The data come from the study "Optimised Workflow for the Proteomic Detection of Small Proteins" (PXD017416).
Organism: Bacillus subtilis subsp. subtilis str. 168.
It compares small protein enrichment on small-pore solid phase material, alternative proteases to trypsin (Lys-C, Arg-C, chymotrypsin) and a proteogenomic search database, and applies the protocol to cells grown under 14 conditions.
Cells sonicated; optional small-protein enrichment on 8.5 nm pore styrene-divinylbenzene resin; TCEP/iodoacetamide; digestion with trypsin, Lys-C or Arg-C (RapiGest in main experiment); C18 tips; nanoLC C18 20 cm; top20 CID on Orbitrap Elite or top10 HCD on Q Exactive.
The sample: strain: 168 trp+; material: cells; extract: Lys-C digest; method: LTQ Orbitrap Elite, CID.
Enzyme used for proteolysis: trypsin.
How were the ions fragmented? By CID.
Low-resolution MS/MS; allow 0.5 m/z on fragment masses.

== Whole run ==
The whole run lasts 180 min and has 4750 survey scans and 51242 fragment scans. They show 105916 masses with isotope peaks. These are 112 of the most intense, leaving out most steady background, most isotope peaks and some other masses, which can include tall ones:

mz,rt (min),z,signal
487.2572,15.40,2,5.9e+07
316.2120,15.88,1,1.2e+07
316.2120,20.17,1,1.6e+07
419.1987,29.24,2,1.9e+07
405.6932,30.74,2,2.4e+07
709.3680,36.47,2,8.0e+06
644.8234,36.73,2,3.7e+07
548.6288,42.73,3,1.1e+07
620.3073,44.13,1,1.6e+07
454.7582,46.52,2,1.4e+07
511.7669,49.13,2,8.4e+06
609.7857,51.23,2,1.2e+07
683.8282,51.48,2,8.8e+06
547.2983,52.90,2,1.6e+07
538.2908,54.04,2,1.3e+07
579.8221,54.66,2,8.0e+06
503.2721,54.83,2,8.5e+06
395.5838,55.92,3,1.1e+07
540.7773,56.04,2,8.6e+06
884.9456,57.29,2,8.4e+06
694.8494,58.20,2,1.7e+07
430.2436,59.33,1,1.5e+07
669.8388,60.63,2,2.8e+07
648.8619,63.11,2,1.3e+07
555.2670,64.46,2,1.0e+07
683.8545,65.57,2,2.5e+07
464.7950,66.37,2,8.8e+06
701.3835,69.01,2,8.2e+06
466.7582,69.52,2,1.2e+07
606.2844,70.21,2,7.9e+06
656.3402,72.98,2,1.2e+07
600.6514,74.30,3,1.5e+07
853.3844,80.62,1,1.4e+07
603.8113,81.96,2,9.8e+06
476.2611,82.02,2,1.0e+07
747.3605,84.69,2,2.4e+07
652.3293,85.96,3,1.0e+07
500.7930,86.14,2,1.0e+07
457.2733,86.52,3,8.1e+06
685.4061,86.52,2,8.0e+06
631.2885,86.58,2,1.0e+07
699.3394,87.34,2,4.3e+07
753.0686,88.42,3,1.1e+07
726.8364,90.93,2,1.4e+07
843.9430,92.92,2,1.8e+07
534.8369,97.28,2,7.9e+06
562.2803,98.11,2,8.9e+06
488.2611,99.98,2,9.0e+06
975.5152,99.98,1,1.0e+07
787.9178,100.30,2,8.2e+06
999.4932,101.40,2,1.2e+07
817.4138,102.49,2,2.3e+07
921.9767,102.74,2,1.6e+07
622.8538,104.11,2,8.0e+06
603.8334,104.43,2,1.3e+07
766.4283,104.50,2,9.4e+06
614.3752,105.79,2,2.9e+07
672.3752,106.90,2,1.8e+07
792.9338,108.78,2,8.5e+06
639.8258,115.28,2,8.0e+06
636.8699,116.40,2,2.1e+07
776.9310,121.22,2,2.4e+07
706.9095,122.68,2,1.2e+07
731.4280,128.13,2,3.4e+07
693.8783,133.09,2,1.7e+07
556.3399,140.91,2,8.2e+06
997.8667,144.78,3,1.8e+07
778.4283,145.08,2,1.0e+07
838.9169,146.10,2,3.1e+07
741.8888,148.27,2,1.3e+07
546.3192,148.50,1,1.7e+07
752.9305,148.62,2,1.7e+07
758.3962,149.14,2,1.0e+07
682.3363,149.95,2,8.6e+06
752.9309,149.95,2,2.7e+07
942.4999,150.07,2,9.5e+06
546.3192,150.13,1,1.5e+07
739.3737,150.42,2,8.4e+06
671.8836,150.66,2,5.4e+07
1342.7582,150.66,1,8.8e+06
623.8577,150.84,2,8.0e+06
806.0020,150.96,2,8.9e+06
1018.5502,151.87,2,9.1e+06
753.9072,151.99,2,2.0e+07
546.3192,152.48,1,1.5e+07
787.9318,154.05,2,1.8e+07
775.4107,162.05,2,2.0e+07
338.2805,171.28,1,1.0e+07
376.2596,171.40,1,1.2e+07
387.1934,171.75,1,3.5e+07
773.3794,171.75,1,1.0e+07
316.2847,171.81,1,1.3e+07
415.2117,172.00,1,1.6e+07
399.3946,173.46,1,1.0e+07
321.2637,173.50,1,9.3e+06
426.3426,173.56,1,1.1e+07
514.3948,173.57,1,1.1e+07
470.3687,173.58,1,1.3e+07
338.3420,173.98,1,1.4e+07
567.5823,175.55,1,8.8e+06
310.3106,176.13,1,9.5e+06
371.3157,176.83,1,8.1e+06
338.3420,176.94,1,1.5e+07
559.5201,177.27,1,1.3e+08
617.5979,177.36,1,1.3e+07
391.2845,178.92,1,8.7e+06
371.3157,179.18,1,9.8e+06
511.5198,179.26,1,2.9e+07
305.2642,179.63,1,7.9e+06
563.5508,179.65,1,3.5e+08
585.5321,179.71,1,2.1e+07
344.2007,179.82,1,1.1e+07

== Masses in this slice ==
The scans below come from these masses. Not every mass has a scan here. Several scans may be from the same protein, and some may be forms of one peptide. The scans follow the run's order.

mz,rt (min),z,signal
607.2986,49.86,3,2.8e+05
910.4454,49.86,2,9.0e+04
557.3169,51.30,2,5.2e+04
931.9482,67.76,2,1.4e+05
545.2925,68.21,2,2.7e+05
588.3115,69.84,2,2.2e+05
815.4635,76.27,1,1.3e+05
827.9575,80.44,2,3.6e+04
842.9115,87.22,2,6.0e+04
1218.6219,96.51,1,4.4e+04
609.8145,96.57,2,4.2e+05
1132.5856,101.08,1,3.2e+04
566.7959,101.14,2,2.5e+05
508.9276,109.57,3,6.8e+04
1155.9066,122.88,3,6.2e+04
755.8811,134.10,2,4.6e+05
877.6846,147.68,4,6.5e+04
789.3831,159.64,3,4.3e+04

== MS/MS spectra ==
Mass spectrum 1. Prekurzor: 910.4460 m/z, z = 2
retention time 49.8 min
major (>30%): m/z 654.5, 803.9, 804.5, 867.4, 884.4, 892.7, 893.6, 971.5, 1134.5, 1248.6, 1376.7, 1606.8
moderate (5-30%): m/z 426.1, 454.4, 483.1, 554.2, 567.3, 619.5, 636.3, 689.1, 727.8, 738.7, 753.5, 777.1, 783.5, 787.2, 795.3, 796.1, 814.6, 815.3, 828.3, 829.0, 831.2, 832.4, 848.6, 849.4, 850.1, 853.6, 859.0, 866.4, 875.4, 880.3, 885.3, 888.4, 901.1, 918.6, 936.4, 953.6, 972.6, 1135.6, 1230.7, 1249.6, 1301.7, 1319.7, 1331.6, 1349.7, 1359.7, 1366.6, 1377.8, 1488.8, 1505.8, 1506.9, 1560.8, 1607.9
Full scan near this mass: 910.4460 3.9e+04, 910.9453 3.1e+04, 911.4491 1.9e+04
Ranking: {"NVTEGANYSTESIGHIK": "99%"}
From: Uncharacterized protein YqaP (yqaP, P45913)
Assigned peaks: y4 at 454.4, y5 at 567.3, y6 at 654.5, y7 at 783.5, y8 at 884.4, y9 at 971.5, y10 at 1134.5, y11 at 1248.6, y12 at 1319.7, y13 at 1376.7, y13++ at 689.1, y14 at 1505.8, y14++ at 753.5, y15 at 1606.8, y15++ at 803.9, y16++ at 853.6, b8 at 849.4, b9 at 936.4, b13 at 1366.6, b15 at 1560.8, y6-H2O at 636.3, y8-H2O at 866.4, y9-H2O at 953.6, y11-H2O at 1230.7, y12-H2O at 1301.7, y13-NH3 at 1359.7, y14-NH3 at 1488.8, b4-H2O at 426.1, b5-H2O at 483.1, b6-H2O at 554.2, b8-H2O at 831.2, b8-NH3 at 832.4, b9-H2O at 918.6, b13-NH3 at 1349.7, y8 isotope at 885.3, y9 isotope at 972.6, y10 isotope at 1135.6, y11 isotope at 1249.6, y13 isotope at 1377.8, y14 isotope at 1506.9, y15 isotope at 1607.9

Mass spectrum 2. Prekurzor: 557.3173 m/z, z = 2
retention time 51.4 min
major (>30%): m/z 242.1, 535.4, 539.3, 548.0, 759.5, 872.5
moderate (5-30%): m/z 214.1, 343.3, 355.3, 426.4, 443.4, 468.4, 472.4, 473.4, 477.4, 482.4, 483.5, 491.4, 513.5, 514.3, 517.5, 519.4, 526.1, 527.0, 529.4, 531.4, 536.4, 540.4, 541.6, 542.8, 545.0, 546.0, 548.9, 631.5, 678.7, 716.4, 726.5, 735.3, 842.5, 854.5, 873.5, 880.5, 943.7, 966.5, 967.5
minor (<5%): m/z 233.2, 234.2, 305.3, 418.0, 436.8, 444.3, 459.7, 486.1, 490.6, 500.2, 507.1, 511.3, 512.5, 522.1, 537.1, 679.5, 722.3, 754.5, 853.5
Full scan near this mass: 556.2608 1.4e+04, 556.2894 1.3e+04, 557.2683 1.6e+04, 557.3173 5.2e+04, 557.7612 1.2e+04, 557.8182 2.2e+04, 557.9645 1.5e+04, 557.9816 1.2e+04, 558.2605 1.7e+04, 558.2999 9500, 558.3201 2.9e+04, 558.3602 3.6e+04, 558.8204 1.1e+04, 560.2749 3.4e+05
Ranking: {"[Carbamidomethyl]-LALQNEQLK": "85%"}
From: Uncharacterized protein YqaP (yqaP, P45913)
Assigned peaks: y5 at 631.5, y6 at 759.5, y7 at 872.5, y8 at 943.7, y8++ at 472.4, b2 at 242.1, b3 at 355.3, b6 at 726.5, b8 at 967.5, y4-NH3 at 500.2, a2 at 214.1, p-H2O++ at 548.0, y7 isotope at 873.5

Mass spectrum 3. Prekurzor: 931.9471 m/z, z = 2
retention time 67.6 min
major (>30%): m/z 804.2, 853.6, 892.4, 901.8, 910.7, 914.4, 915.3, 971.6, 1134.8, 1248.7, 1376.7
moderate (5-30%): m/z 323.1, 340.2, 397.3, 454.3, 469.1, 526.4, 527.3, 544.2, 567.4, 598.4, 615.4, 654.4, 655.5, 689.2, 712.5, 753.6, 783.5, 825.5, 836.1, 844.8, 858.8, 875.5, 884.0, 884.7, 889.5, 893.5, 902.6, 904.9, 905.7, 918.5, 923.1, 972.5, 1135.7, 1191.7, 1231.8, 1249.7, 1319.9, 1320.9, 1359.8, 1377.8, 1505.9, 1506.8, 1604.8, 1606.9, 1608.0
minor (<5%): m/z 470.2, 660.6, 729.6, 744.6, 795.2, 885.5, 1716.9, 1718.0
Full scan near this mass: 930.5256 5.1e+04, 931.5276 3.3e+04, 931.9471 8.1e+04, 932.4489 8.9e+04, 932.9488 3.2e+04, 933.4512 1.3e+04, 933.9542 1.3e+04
Relative to scan 1, the neutral mass is about 43.00 Da heavier. Recurring here: scan 1's y12, y13, y13++, y14, y14++, y15, y15++ and y16++. Shifted by that mass: that scan's b8 to 892.4.
Ranking: {"[Carbamyl]-NVTEGANYSTESIGHIK": "85%"}
From: Uncharacterized protein YqaP (yqaP, P45913)
Assigned peaks: y3 at 397.3, y4 at 454.3, y5 at 567.4, y6 at 654.4, y7 at 783.5, y8 at 884.7, y9 at 971.6, y10 at 1134.8, y11 at 1248.7, y12 at 1319.9, y12++ at 660.6, y13 at 1376.7, y13++ at 689.2, y14 at 1505.9, y14++ at 753.6, y15 at 1606.9, y15++ at 804.2, y16++ at 853.6, b5 at 544.2, b6 at 615.4, b8 at 892.4, b16 at 1716.9, y13-NH3 at 1359.8, b3-H2O at 340.2, b4-H2O at 469.1, b5-H2O at 526.4, b5-NH3 at 527.3, b6-NH3 at 598.4, b8-NH3 at 875.5, b11-H2O at 1191.7, p-H2O++ at 923.1, y6 isotope at 655.5, y8 isotope at 885.5, b8 isotope at 893.5, y9 isotope at 972.5, y10 isotope at 1135.7, y11 isotope at 1249.7, y12 isotope at 1320.9, y13 isotope at 1377.8, y14 isotope at 1506.8, y15 isotope at 1608.0, b16 isotope at 1718.0

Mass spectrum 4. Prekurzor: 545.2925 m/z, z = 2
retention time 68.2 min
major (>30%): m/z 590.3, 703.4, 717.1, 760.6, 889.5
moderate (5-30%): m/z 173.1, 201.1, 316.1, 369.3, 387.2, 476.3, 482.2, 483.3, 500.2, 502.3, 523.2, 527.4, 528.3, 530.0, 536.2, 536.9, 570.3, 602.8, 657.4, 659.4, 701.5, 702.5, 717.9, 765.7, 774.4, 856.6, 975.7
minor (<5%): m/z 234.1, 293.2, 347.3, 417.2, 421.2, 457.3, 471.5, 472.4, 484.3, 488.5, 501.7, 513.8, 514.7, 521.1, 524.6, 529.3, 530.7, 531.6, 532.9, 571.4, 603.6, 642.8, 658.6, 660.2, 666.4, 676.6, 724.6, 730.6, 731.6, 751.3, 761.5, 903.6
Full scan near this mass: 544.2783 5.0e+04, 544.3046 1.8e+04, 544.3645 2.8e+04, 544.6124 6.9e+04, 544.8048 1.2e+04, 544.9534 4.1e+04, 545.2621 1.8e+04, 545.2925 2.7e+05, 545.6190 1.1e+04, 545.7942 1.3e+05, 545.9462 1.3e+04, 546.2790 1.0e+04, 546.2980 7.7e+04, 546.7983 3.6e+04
Ranking: {"SLDAINELSK": "99%"}
From: Uncharacterized protein YqaP (yqaP, P45913)
Assigned peaks: y2 at 234.1, y3 at 347.3, y4 at 476.3, y5 at 590.3, y6 at 703.4, y7 at 774.4, y8 at 889.5, b2 at 201.1, b3 at 316.1, b4 at 387.2, b5 at 500.2, b8 at 856.6, b5-H2O at 482.2, a2 at 173.1, p-H2O++ at 536.2

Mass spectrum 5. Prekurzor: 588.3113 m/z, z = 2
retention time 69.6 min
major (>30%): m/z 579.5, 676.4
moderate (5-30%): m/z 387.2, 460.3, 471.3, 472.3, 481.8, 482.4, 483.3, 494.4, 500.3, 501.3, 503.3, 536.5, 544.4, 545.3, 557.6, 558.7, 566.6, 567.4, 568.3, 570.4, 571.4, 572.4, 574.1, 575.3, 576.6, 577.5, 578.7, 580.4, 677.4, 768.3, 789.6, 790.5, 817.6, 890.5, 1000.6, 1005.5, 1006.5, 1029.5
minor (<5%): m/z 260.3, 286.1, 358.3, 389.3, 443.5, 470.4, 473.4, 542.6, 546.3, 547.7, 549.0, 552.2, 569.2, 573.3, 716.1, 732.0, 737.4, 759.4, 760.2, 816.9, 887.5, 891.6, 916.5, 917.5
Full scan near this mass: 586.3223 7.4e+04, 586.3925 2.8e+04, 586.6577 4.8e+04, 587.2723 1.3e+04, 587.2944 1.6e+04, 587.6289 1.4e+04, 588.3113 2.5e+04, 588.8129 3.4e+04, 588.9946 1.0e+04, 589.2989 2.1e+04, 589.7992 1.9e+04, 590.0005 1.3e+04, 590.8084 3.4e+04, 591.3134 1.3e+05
Ranking: {"GIDTITDAEIK": "99%"}
From: Uncharacterized protein YqaP (yqaP, P45913)
Assigned peaks: y2 at 260.3, y3 at 389.3, y4 at 460.3, y5 at 575.3, y6 at 676.4, y7 at 789.6, y8 at 890.5, y9 at 1005.5, y9++ at 503.3, b3 at 286.1, b4 at 387.2, b5 at 500.3, b9 at 916.5, b10 at 1029.5, p-H2O++ at 579.5, b5 isotope at 501.3, y6 isotope at 677.4, y7 isotope at 790.5, y8 isotope at 891.6, b9 isotope at 917.5, y9 isotope at 1006.5

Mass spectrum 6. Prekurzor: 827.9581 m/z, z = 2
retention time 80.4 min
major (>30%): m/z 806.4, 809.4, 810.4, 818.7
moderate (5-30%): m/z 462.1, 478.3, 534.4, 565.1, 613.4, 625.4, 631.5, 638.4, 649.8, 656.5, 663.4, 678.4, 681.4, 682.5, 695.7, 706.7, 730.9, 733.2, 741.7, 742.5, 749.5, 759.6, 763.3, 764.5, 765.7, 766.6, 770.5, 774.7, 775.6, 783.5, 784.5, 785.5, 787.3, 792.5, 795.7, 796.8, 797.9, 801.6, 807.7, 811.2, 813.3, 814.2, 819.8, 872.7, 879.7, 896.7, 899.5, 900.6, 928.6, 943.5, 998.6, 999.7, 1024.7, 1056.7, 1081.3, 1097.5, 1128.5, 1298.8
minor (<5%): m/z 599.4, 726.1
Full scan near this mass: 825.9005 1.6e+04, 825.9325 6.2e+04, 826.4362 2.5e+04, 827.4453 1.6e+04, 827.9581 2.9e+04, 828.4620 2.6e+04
Compared with scan 2, the neutral mass is about 541.28 Da heavier. The peaks in common include scan 2's y5, y6, y7 and y8. Moved by the same mass: scan 2's b2 to 783.5 (b7 here), b3 to 896.7 (b8 here).
Ranking: {"ANIEK[Carbamyl]LALQNEQLK": "75%", "[Carbamyl]-ANIEKLALQNEQLK": "15%"}
The fragments leave the site open.
From: Uncharacterized protein YqaP (yqaP, P45913)
Assigned peaks under the best match: y5 at 631.5, y6 at 759.6, y7 at 872.7, y8 at 943.5, y9 at 1056.7, y13++ at 792.5, b5 at 599.4, b7 at 783.5, b8 at 896.7, b9 at 1024.7, y5-H2O at 613.4, b7-NH3 at 766.6, b8-NH3 at 879.7, p-H2O++ at 818.7

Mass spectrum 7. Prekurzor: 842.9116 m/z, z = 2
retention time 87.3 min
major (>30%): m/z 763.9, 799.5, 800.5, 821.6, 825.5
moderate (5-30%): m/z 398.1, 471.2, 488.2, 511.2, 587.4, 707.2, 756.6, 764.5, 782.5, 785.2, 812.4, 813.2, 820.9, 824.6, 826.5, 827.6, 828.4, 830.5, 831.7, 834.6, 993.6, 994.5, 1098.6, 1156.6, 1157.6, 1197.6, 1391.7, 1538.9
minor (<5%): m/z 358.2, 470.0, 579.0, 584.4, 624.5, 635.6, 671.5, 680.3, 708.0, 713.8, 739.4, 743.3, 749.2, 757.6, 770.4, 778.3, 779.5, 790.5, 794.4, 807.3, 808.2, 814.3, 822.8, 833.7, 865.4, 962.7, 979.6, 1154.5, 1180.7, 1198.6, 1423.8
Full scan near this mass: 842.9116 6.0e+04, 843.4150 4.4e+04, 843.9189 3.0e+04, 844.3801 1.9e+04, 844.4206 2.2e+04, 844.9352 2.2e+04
Ranking: {"[Carbamyl]-DLGSIYYSRVPEDK": "85%"}
From: Uncharacterized protein YqaP (yqaP, P45913)
Assigned peaks: y4 at 488.2, y5 at 587.4, y6 at 743.3, y7 at 830.5, y8 at 993.6, y9 at 1156.6, y9++ at 579.0, y13++ at 763.9, b9 at 1098.6, b10 at 1197.6, b12 at 1423.8, b13 at 1538.9, y4-NH3 at 471.2, y7-H2O at 812.4, b4-H2O at 398.1, b5-H2O at 511.2, b10-NH3 at 1180.7, y7-H2O isotope at 813.2, y8 isotope at 994.5, y9 isotope at 1157.6, b10 isotope at 1198.6

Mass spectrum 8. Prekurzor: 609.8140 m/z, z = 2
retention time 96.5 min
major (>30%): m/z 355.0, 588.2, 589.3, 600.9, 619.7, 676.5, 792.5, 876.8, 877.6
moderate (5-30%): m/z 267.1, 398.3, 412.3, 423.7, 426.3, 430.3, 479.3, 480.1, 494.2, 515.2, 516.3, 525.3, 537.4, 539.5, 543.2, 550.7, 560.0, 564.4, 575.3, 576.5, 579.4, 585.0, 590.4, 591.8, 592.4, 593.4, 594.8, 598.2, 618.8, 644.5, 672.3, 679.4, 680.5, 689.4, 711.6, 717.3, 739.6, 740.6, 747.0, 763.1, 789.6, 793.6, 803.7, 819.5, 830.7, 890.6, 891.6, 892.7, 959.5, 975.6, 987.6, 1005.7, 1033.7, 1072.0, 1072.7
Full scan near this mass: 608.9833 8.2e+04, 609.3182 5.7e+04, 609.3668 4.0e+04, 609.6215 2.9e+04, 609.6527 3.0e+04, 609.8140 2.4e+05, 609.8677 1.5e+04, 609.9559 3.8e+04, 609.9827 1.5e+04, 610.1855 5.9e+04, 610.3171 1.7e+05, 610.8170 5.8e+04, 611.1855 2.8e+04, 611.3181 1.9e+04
Against scan 5, this peptide measures about 43.01 Da heavier. Recurring here: that scan's y5, y6, y7, y8 and y9. Moved by the same mass: scan 5's b4 to 430.3, b9 to 959.5, b10 to 1072.7.
Ranking: {"[Carbamyl]-GIDTITDAEIK": "85%"}
From: Uncharacterized protein YqaP (yqaP, P45913)
Assigned peaks: y5 at 575.3, y6 at 676.5, y7 at 789.6, y8 at 890.6, y9 at 1005.7, y10++ at 560.0, b4 at 430.3, b6 at 644.5, b9 at 959.5, b10 at 1072.7, y9-H2O at 987.6, b4-H2O at 412.3, b5-H2O at 525.3, p-H2O++ at 600.9

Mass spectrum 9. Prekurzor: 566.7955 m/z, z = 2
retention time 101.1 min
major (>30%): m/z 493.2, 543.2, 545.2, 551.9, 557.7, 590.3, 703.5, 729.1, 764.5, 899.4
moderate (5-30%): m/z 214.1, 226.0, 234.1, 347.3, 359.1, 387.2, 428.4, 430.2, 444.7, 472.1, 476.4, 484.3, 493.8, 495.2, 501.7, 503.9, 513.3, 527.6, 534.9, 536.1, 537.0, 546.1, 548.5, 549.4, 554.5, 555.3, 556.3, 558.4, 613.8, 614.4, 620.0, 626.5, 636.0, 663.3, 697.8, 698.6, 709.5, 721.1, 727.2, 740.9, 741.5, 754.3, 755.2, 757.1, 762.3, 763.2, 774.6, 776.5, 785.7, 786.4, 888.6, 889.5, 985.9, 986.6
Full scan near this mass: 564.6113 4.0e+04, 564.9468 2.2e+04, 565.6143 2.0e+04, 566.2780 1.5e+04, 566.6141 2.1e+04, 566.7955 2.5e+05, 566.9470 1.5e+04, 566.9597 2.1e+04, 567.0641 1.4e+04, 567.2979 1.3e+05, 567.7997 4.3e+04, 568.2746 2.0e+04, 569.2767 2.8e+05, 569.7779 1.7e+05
Compared with scan 4, this peptide measures about 43.01 Da heavier. The peaks in common include scan 4's y2, y3, y4, y5, y6, y7 and y8. Shifted by that mass: scan 4's b3 to 359.1, b4 to 430.2, b5 to 543.2, b8 to 899.4.
Ranking: {"[Carbamyl]-SLDAINELSK": "90%"}
From: Uncharacterized protein YqaP (yqaP, P45913)
Assigned peaks: y2 at 234.1, y3 at 347.3, y4 at 476.4, y5 at 590.3, y6 at 703.5, y7 at 774.6, y8 at 889.5, y9++ at 501.7, b3 at 359.1, b4 at 430.2, b5 at 543.2, b7 at 786.4, b8 at 899.4, b9 at 986.6, b2-H2O at 226.0, p-H2O++ at 557.7

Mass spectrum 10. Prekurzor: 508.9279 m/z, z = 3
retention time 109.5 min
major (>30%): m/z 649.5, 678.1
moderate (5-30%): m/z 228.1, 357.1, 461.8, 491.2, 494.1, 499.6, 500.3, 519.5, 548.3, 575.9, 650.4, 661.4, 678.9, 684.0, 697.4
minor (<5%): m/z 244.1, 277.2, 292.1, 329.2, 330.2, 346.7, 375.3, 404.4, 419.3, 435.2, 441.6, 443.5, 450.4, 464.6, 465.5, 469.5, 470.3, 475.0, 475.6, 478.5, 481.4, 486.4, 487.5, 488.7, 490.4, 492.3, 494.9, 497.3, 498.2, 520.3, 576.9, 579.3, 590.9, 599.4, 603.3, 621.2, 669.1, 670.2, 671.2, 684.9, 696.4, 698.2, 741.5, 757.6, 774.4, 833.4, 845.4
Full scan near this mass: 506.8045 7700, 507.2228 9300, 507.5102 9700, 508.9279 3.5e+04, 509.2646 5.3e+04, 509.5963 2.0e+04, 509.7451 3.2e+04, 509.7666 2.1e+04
Ranking: {"[Carbamidomethyl]-LGFLDDDIERFK": "80%"}
From: Uncharacterized protein YqaP (yqaP, P45913), if the peptide is right
Assigned peaks: y6++ at 404.4, y7++ at 461.8, y8++ at 519.5, y9++ at 575.9, y10++ at 649.5, y11++ at 678.1, b2 at 228.1, b7 at 833.4, b4-H2O at 470.3

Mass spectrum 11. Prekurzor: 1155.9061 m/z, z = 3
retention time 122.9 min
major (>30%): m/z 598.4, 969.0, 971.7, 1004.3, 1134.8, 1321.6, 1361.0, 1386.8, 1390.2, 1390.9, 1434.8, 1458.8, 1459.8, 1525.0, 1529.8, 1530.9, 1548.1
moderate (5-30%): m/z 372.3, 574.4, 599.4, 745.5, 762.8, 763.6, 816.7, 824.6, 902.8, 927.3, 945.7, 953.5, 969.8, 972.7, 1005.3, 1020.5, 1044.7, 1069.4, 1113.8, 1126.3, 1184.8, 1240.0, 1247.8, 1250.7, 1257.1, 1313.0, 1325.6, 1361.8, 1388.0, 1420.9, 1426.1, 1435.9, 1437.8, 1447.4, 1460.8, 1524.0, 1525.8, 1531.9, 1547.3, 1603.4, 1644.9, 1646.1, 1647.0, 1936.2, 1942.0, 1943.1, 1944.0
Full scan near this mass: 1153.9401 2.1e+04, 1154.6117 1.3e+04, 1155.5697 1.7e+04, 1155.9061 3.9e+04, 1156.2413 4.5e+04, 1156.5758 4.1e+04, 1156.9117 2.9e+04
Ranking: {"IFAELLHEGTQ[Deamidated]FHPSLDAPSETVEAFPEPQK": "75%"}
From: Uncharacterized protein YqaP (yqaP, P45913), if the peptide is right
Assigned peaks: y3 at 372.3, y5 at 598.4, y6 at 745.5, y8 at 945.7, y9 at 1044.7, y13 at 1458.8, y14 at 1529.8, y15 at 1644.9, y18 at 1942.0, y18++ at 971.7, y20++ at 1113.8, y23++ at 1257.1, y24++ at 1321.6, y25++ at 1390.2, y25+++ at 927.3, y29++ at 1603.4, y29+++ at 1069.4, b5 at 574.4, b7 at 824.6, b8 at 953.5, b13 at 1525.0, b17++ at 969.0, b18++ at 1004.3, b24++ at 1325.6, b25++ at 1361.0, b26++ at 1434.8, b28++ at 1548.1, y26-H2O++ at 1437.8, b16-H2O++ at 902.8, y5 isotope at 599.4, y13 isotope at 1459.8, b13 isotope at 1525.8, y14 isotope at 1530.9, y15 isotope at 1646.1, y18 isotope at 1943.1

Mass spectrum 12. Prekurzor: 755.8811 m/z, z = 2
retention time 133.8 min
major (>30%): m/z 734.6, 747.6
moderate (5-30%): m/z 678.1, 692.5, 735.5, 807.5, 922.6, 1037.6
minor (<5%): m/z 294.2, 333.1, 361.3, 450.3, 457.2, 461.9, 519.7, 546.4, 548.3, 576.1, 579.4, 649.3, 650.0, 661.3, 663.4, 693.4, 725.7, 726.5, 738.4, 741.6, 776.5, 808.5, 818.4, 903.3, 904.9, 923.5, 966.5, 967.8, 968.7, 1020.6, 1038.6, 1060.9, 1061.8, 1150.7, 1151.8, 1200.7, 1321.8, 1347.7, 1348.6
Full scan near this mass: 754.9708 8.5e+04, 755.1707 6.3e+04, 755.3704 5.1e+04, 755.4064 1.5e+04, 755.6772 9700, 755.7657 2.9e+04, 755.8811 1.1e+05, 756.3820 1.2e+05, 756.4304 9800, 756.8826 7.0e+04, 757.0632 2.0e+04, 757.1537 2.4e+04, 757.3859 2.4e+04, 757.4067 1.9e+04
Ranking: {"[Carbamyl]-LGFLDDDIERFK": "90%"}
From: Uncharacterized protein YqaP (yqaP, P45913)
Assigned peaks: y3 at 450.3, y4 at 579.4, y5 at 692.5, y6 at 807.5, y7 at 922.6, y7++ at 461.9, y8 at 1037.6, y9 at 1150.7, y9++ at 576.1, y10++ at 649.3, y11++ at 678.1, b3 at 361.3, y5 isotope at 693.4, y6 isotope at 808.5, y7 isotope at 923.5, y8 isotope at 1038.6, y9 isotope at 1151.8

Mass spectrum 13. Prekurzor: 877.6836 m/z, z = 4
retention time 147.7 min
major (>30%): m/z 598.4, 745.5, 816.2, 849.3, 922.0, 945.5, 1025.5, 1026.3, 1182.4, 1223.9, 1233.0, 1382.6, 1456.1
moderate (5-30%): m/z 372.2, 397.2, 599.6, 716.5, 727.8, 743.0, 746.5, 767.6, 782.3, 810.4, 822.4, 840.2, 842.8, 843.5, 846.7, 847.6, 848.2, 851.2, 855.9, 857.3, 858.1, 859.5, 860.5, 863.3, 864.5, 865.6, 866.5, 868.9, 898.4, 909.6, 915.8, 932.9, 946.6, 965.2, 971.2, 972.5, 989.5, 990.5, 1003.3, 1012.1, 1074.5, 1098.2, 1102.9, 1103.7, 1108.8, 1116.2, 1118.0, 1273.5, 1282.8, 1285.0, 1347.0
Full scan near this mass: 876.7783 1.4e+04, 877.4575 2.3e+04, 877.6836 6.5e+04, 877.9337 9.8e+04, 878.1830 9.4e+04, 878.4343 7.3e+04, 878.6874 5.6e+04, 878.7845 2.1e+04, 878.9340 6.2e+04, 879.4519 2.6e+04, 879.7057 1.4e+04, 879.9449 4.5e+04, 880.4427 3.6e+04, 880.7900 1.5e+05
Ranking: {"[Carbamyl]-IFAELLHEGTQFHPSLDAPSETVEAFPEPQK": "30%"}
From: Uncharacterized protein YqaP (yqaP, P45913), if the peptide is right
Assigned peaks: y3 at 372.2, y5 at 598.4, y6 at 745.5, y7 at 816.2, y8 at 945.5, y20+++ at 743.0, b16++ at 932.9, b17++ at 990.5, b18++ at 1025.5, b19++ at 1074.5, b19+++ at 716.5, b21++ at 1182.4, b22++ at 1233.0, b24++ at 1347.0, b24+++ at 898.4, b25++ at 1382.6, b25+++ at 922.0, b26++ at 1456.1, b20-H2O++ at 1108.8, b22-H2O++ at 1223.9, b20++ or y30+++ at 1118.0, y5 isotope at 599.6, y6 isotope at 746.5, y8 isotope at 946.6

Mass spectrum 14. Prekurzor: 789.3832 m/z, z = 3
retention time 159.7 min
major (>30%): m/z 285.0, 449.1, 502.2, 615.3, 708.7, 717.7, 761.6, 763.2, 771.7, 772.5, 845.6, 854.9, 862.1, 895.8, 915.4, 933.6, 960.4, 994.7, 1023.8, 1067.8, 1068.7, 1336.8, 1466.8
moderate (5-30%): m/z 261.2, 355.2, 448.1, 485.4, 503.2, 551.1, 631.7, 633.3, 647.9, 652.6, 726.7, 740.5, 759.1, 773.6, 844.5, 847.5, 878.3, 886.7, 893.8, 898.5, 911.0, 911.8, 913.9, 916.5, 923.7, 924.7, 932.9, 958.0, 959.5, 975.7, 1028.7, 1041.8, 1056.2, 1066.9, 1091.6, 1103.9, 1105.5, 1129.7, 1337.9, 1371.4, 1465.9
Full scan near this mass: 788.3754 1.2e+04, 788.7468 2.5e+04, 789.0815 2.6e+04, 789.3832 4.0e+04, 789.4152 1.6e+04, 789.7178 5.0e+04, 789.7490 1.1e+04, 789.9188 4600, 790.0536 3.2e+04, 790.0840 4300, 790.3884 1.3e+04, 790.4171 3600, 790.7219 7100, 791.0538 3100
Ranking: {"[Carbamyl]-NLEEPQQLLETLADNLPEQE": "25%"}
From: Uncharacterized protein YqaP (yqaP, P45913), if the peptide is right
Assigned peaks: y4 at 502.2, y5 at 615.3, y7 at 844.5, y8 at 915.4, y9 at 1028.7, y10 at 1129.7, b12++ at 726.7, b16++ at 932.9, b9-NH3 at 1091.6, b12-H2O++ at 717.7, y4 isotope at 503.2, y8 isotope at 916.5

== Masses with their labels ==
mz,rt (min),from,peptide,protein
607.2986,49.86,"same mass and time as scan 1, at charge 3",NVTEGANYSTESIGHIK,yqaP
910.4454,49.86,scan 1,NVTEGANYSTESIGHIK,yqaP
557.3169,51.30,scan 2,[Carbamidomethyl]-LALQNEQLK,yqaP
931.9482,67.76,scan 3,[Carbamyl]-NVTEGANYSTESIGHIK,yqaP
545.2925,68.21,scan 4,SLDAINELSK,yqaP
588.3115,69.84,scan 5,GIDTITDAEIK,yqaP
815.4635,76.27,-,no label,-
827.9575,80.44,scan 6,ANIEK[Carbamyl]LALQNEQLK (site uncertain),yqaP
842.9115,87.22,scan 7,[Carbamyl]-DLGSIYYSRVPEDK,yqaP
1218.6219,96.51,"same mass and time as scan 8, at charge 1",[Carbamyl]-GIDTITDAEIK,yqaP
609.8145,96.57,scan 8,[Carbamyl]-GIDTITDAEIK,yqaP
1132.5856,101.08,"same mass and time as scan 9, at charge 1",[Carbamyl]-SLDAINELSK,yqaP
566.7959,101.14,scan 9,[Carbamyl]-SLDAINELSK,yqaP
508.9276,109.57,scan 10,[Carbamidomethyl]-LGFLDDDIERFK (uncertain),"yqaP, if the peptide is right"
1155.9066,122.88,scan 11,IFAELLHEGTQ[Deamidated]FHPSLDAPSETVEAFPEPQK (uncertain),"yqaP, if the peptide is right"
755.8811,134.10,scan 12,[Carbamyl]-LGFLDDDIERFK,yqaP
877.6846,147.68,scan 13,[Carbamyl]-IFAELLHEGTQFHPSLDAPSETVEAFPEPQK (only a guess),"yqaP, if the peptide is right"
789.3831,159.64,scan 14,[Carbamyl]-NLEEPQQLLETLADNLPEQE (only a guess),"yqaP, if the peptide is right"

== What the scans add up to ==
- Scans 1, 2, 3, 4, 5, 6, 7, 8, 9 and 12: 7 peptides of Uncharacterized protein YqaP (yqaP, P45913). These scans cover residues 38-73, 198-211 and 227-254 of its 309 residues. Scans 10, 11, 13 and 14 may belong here too.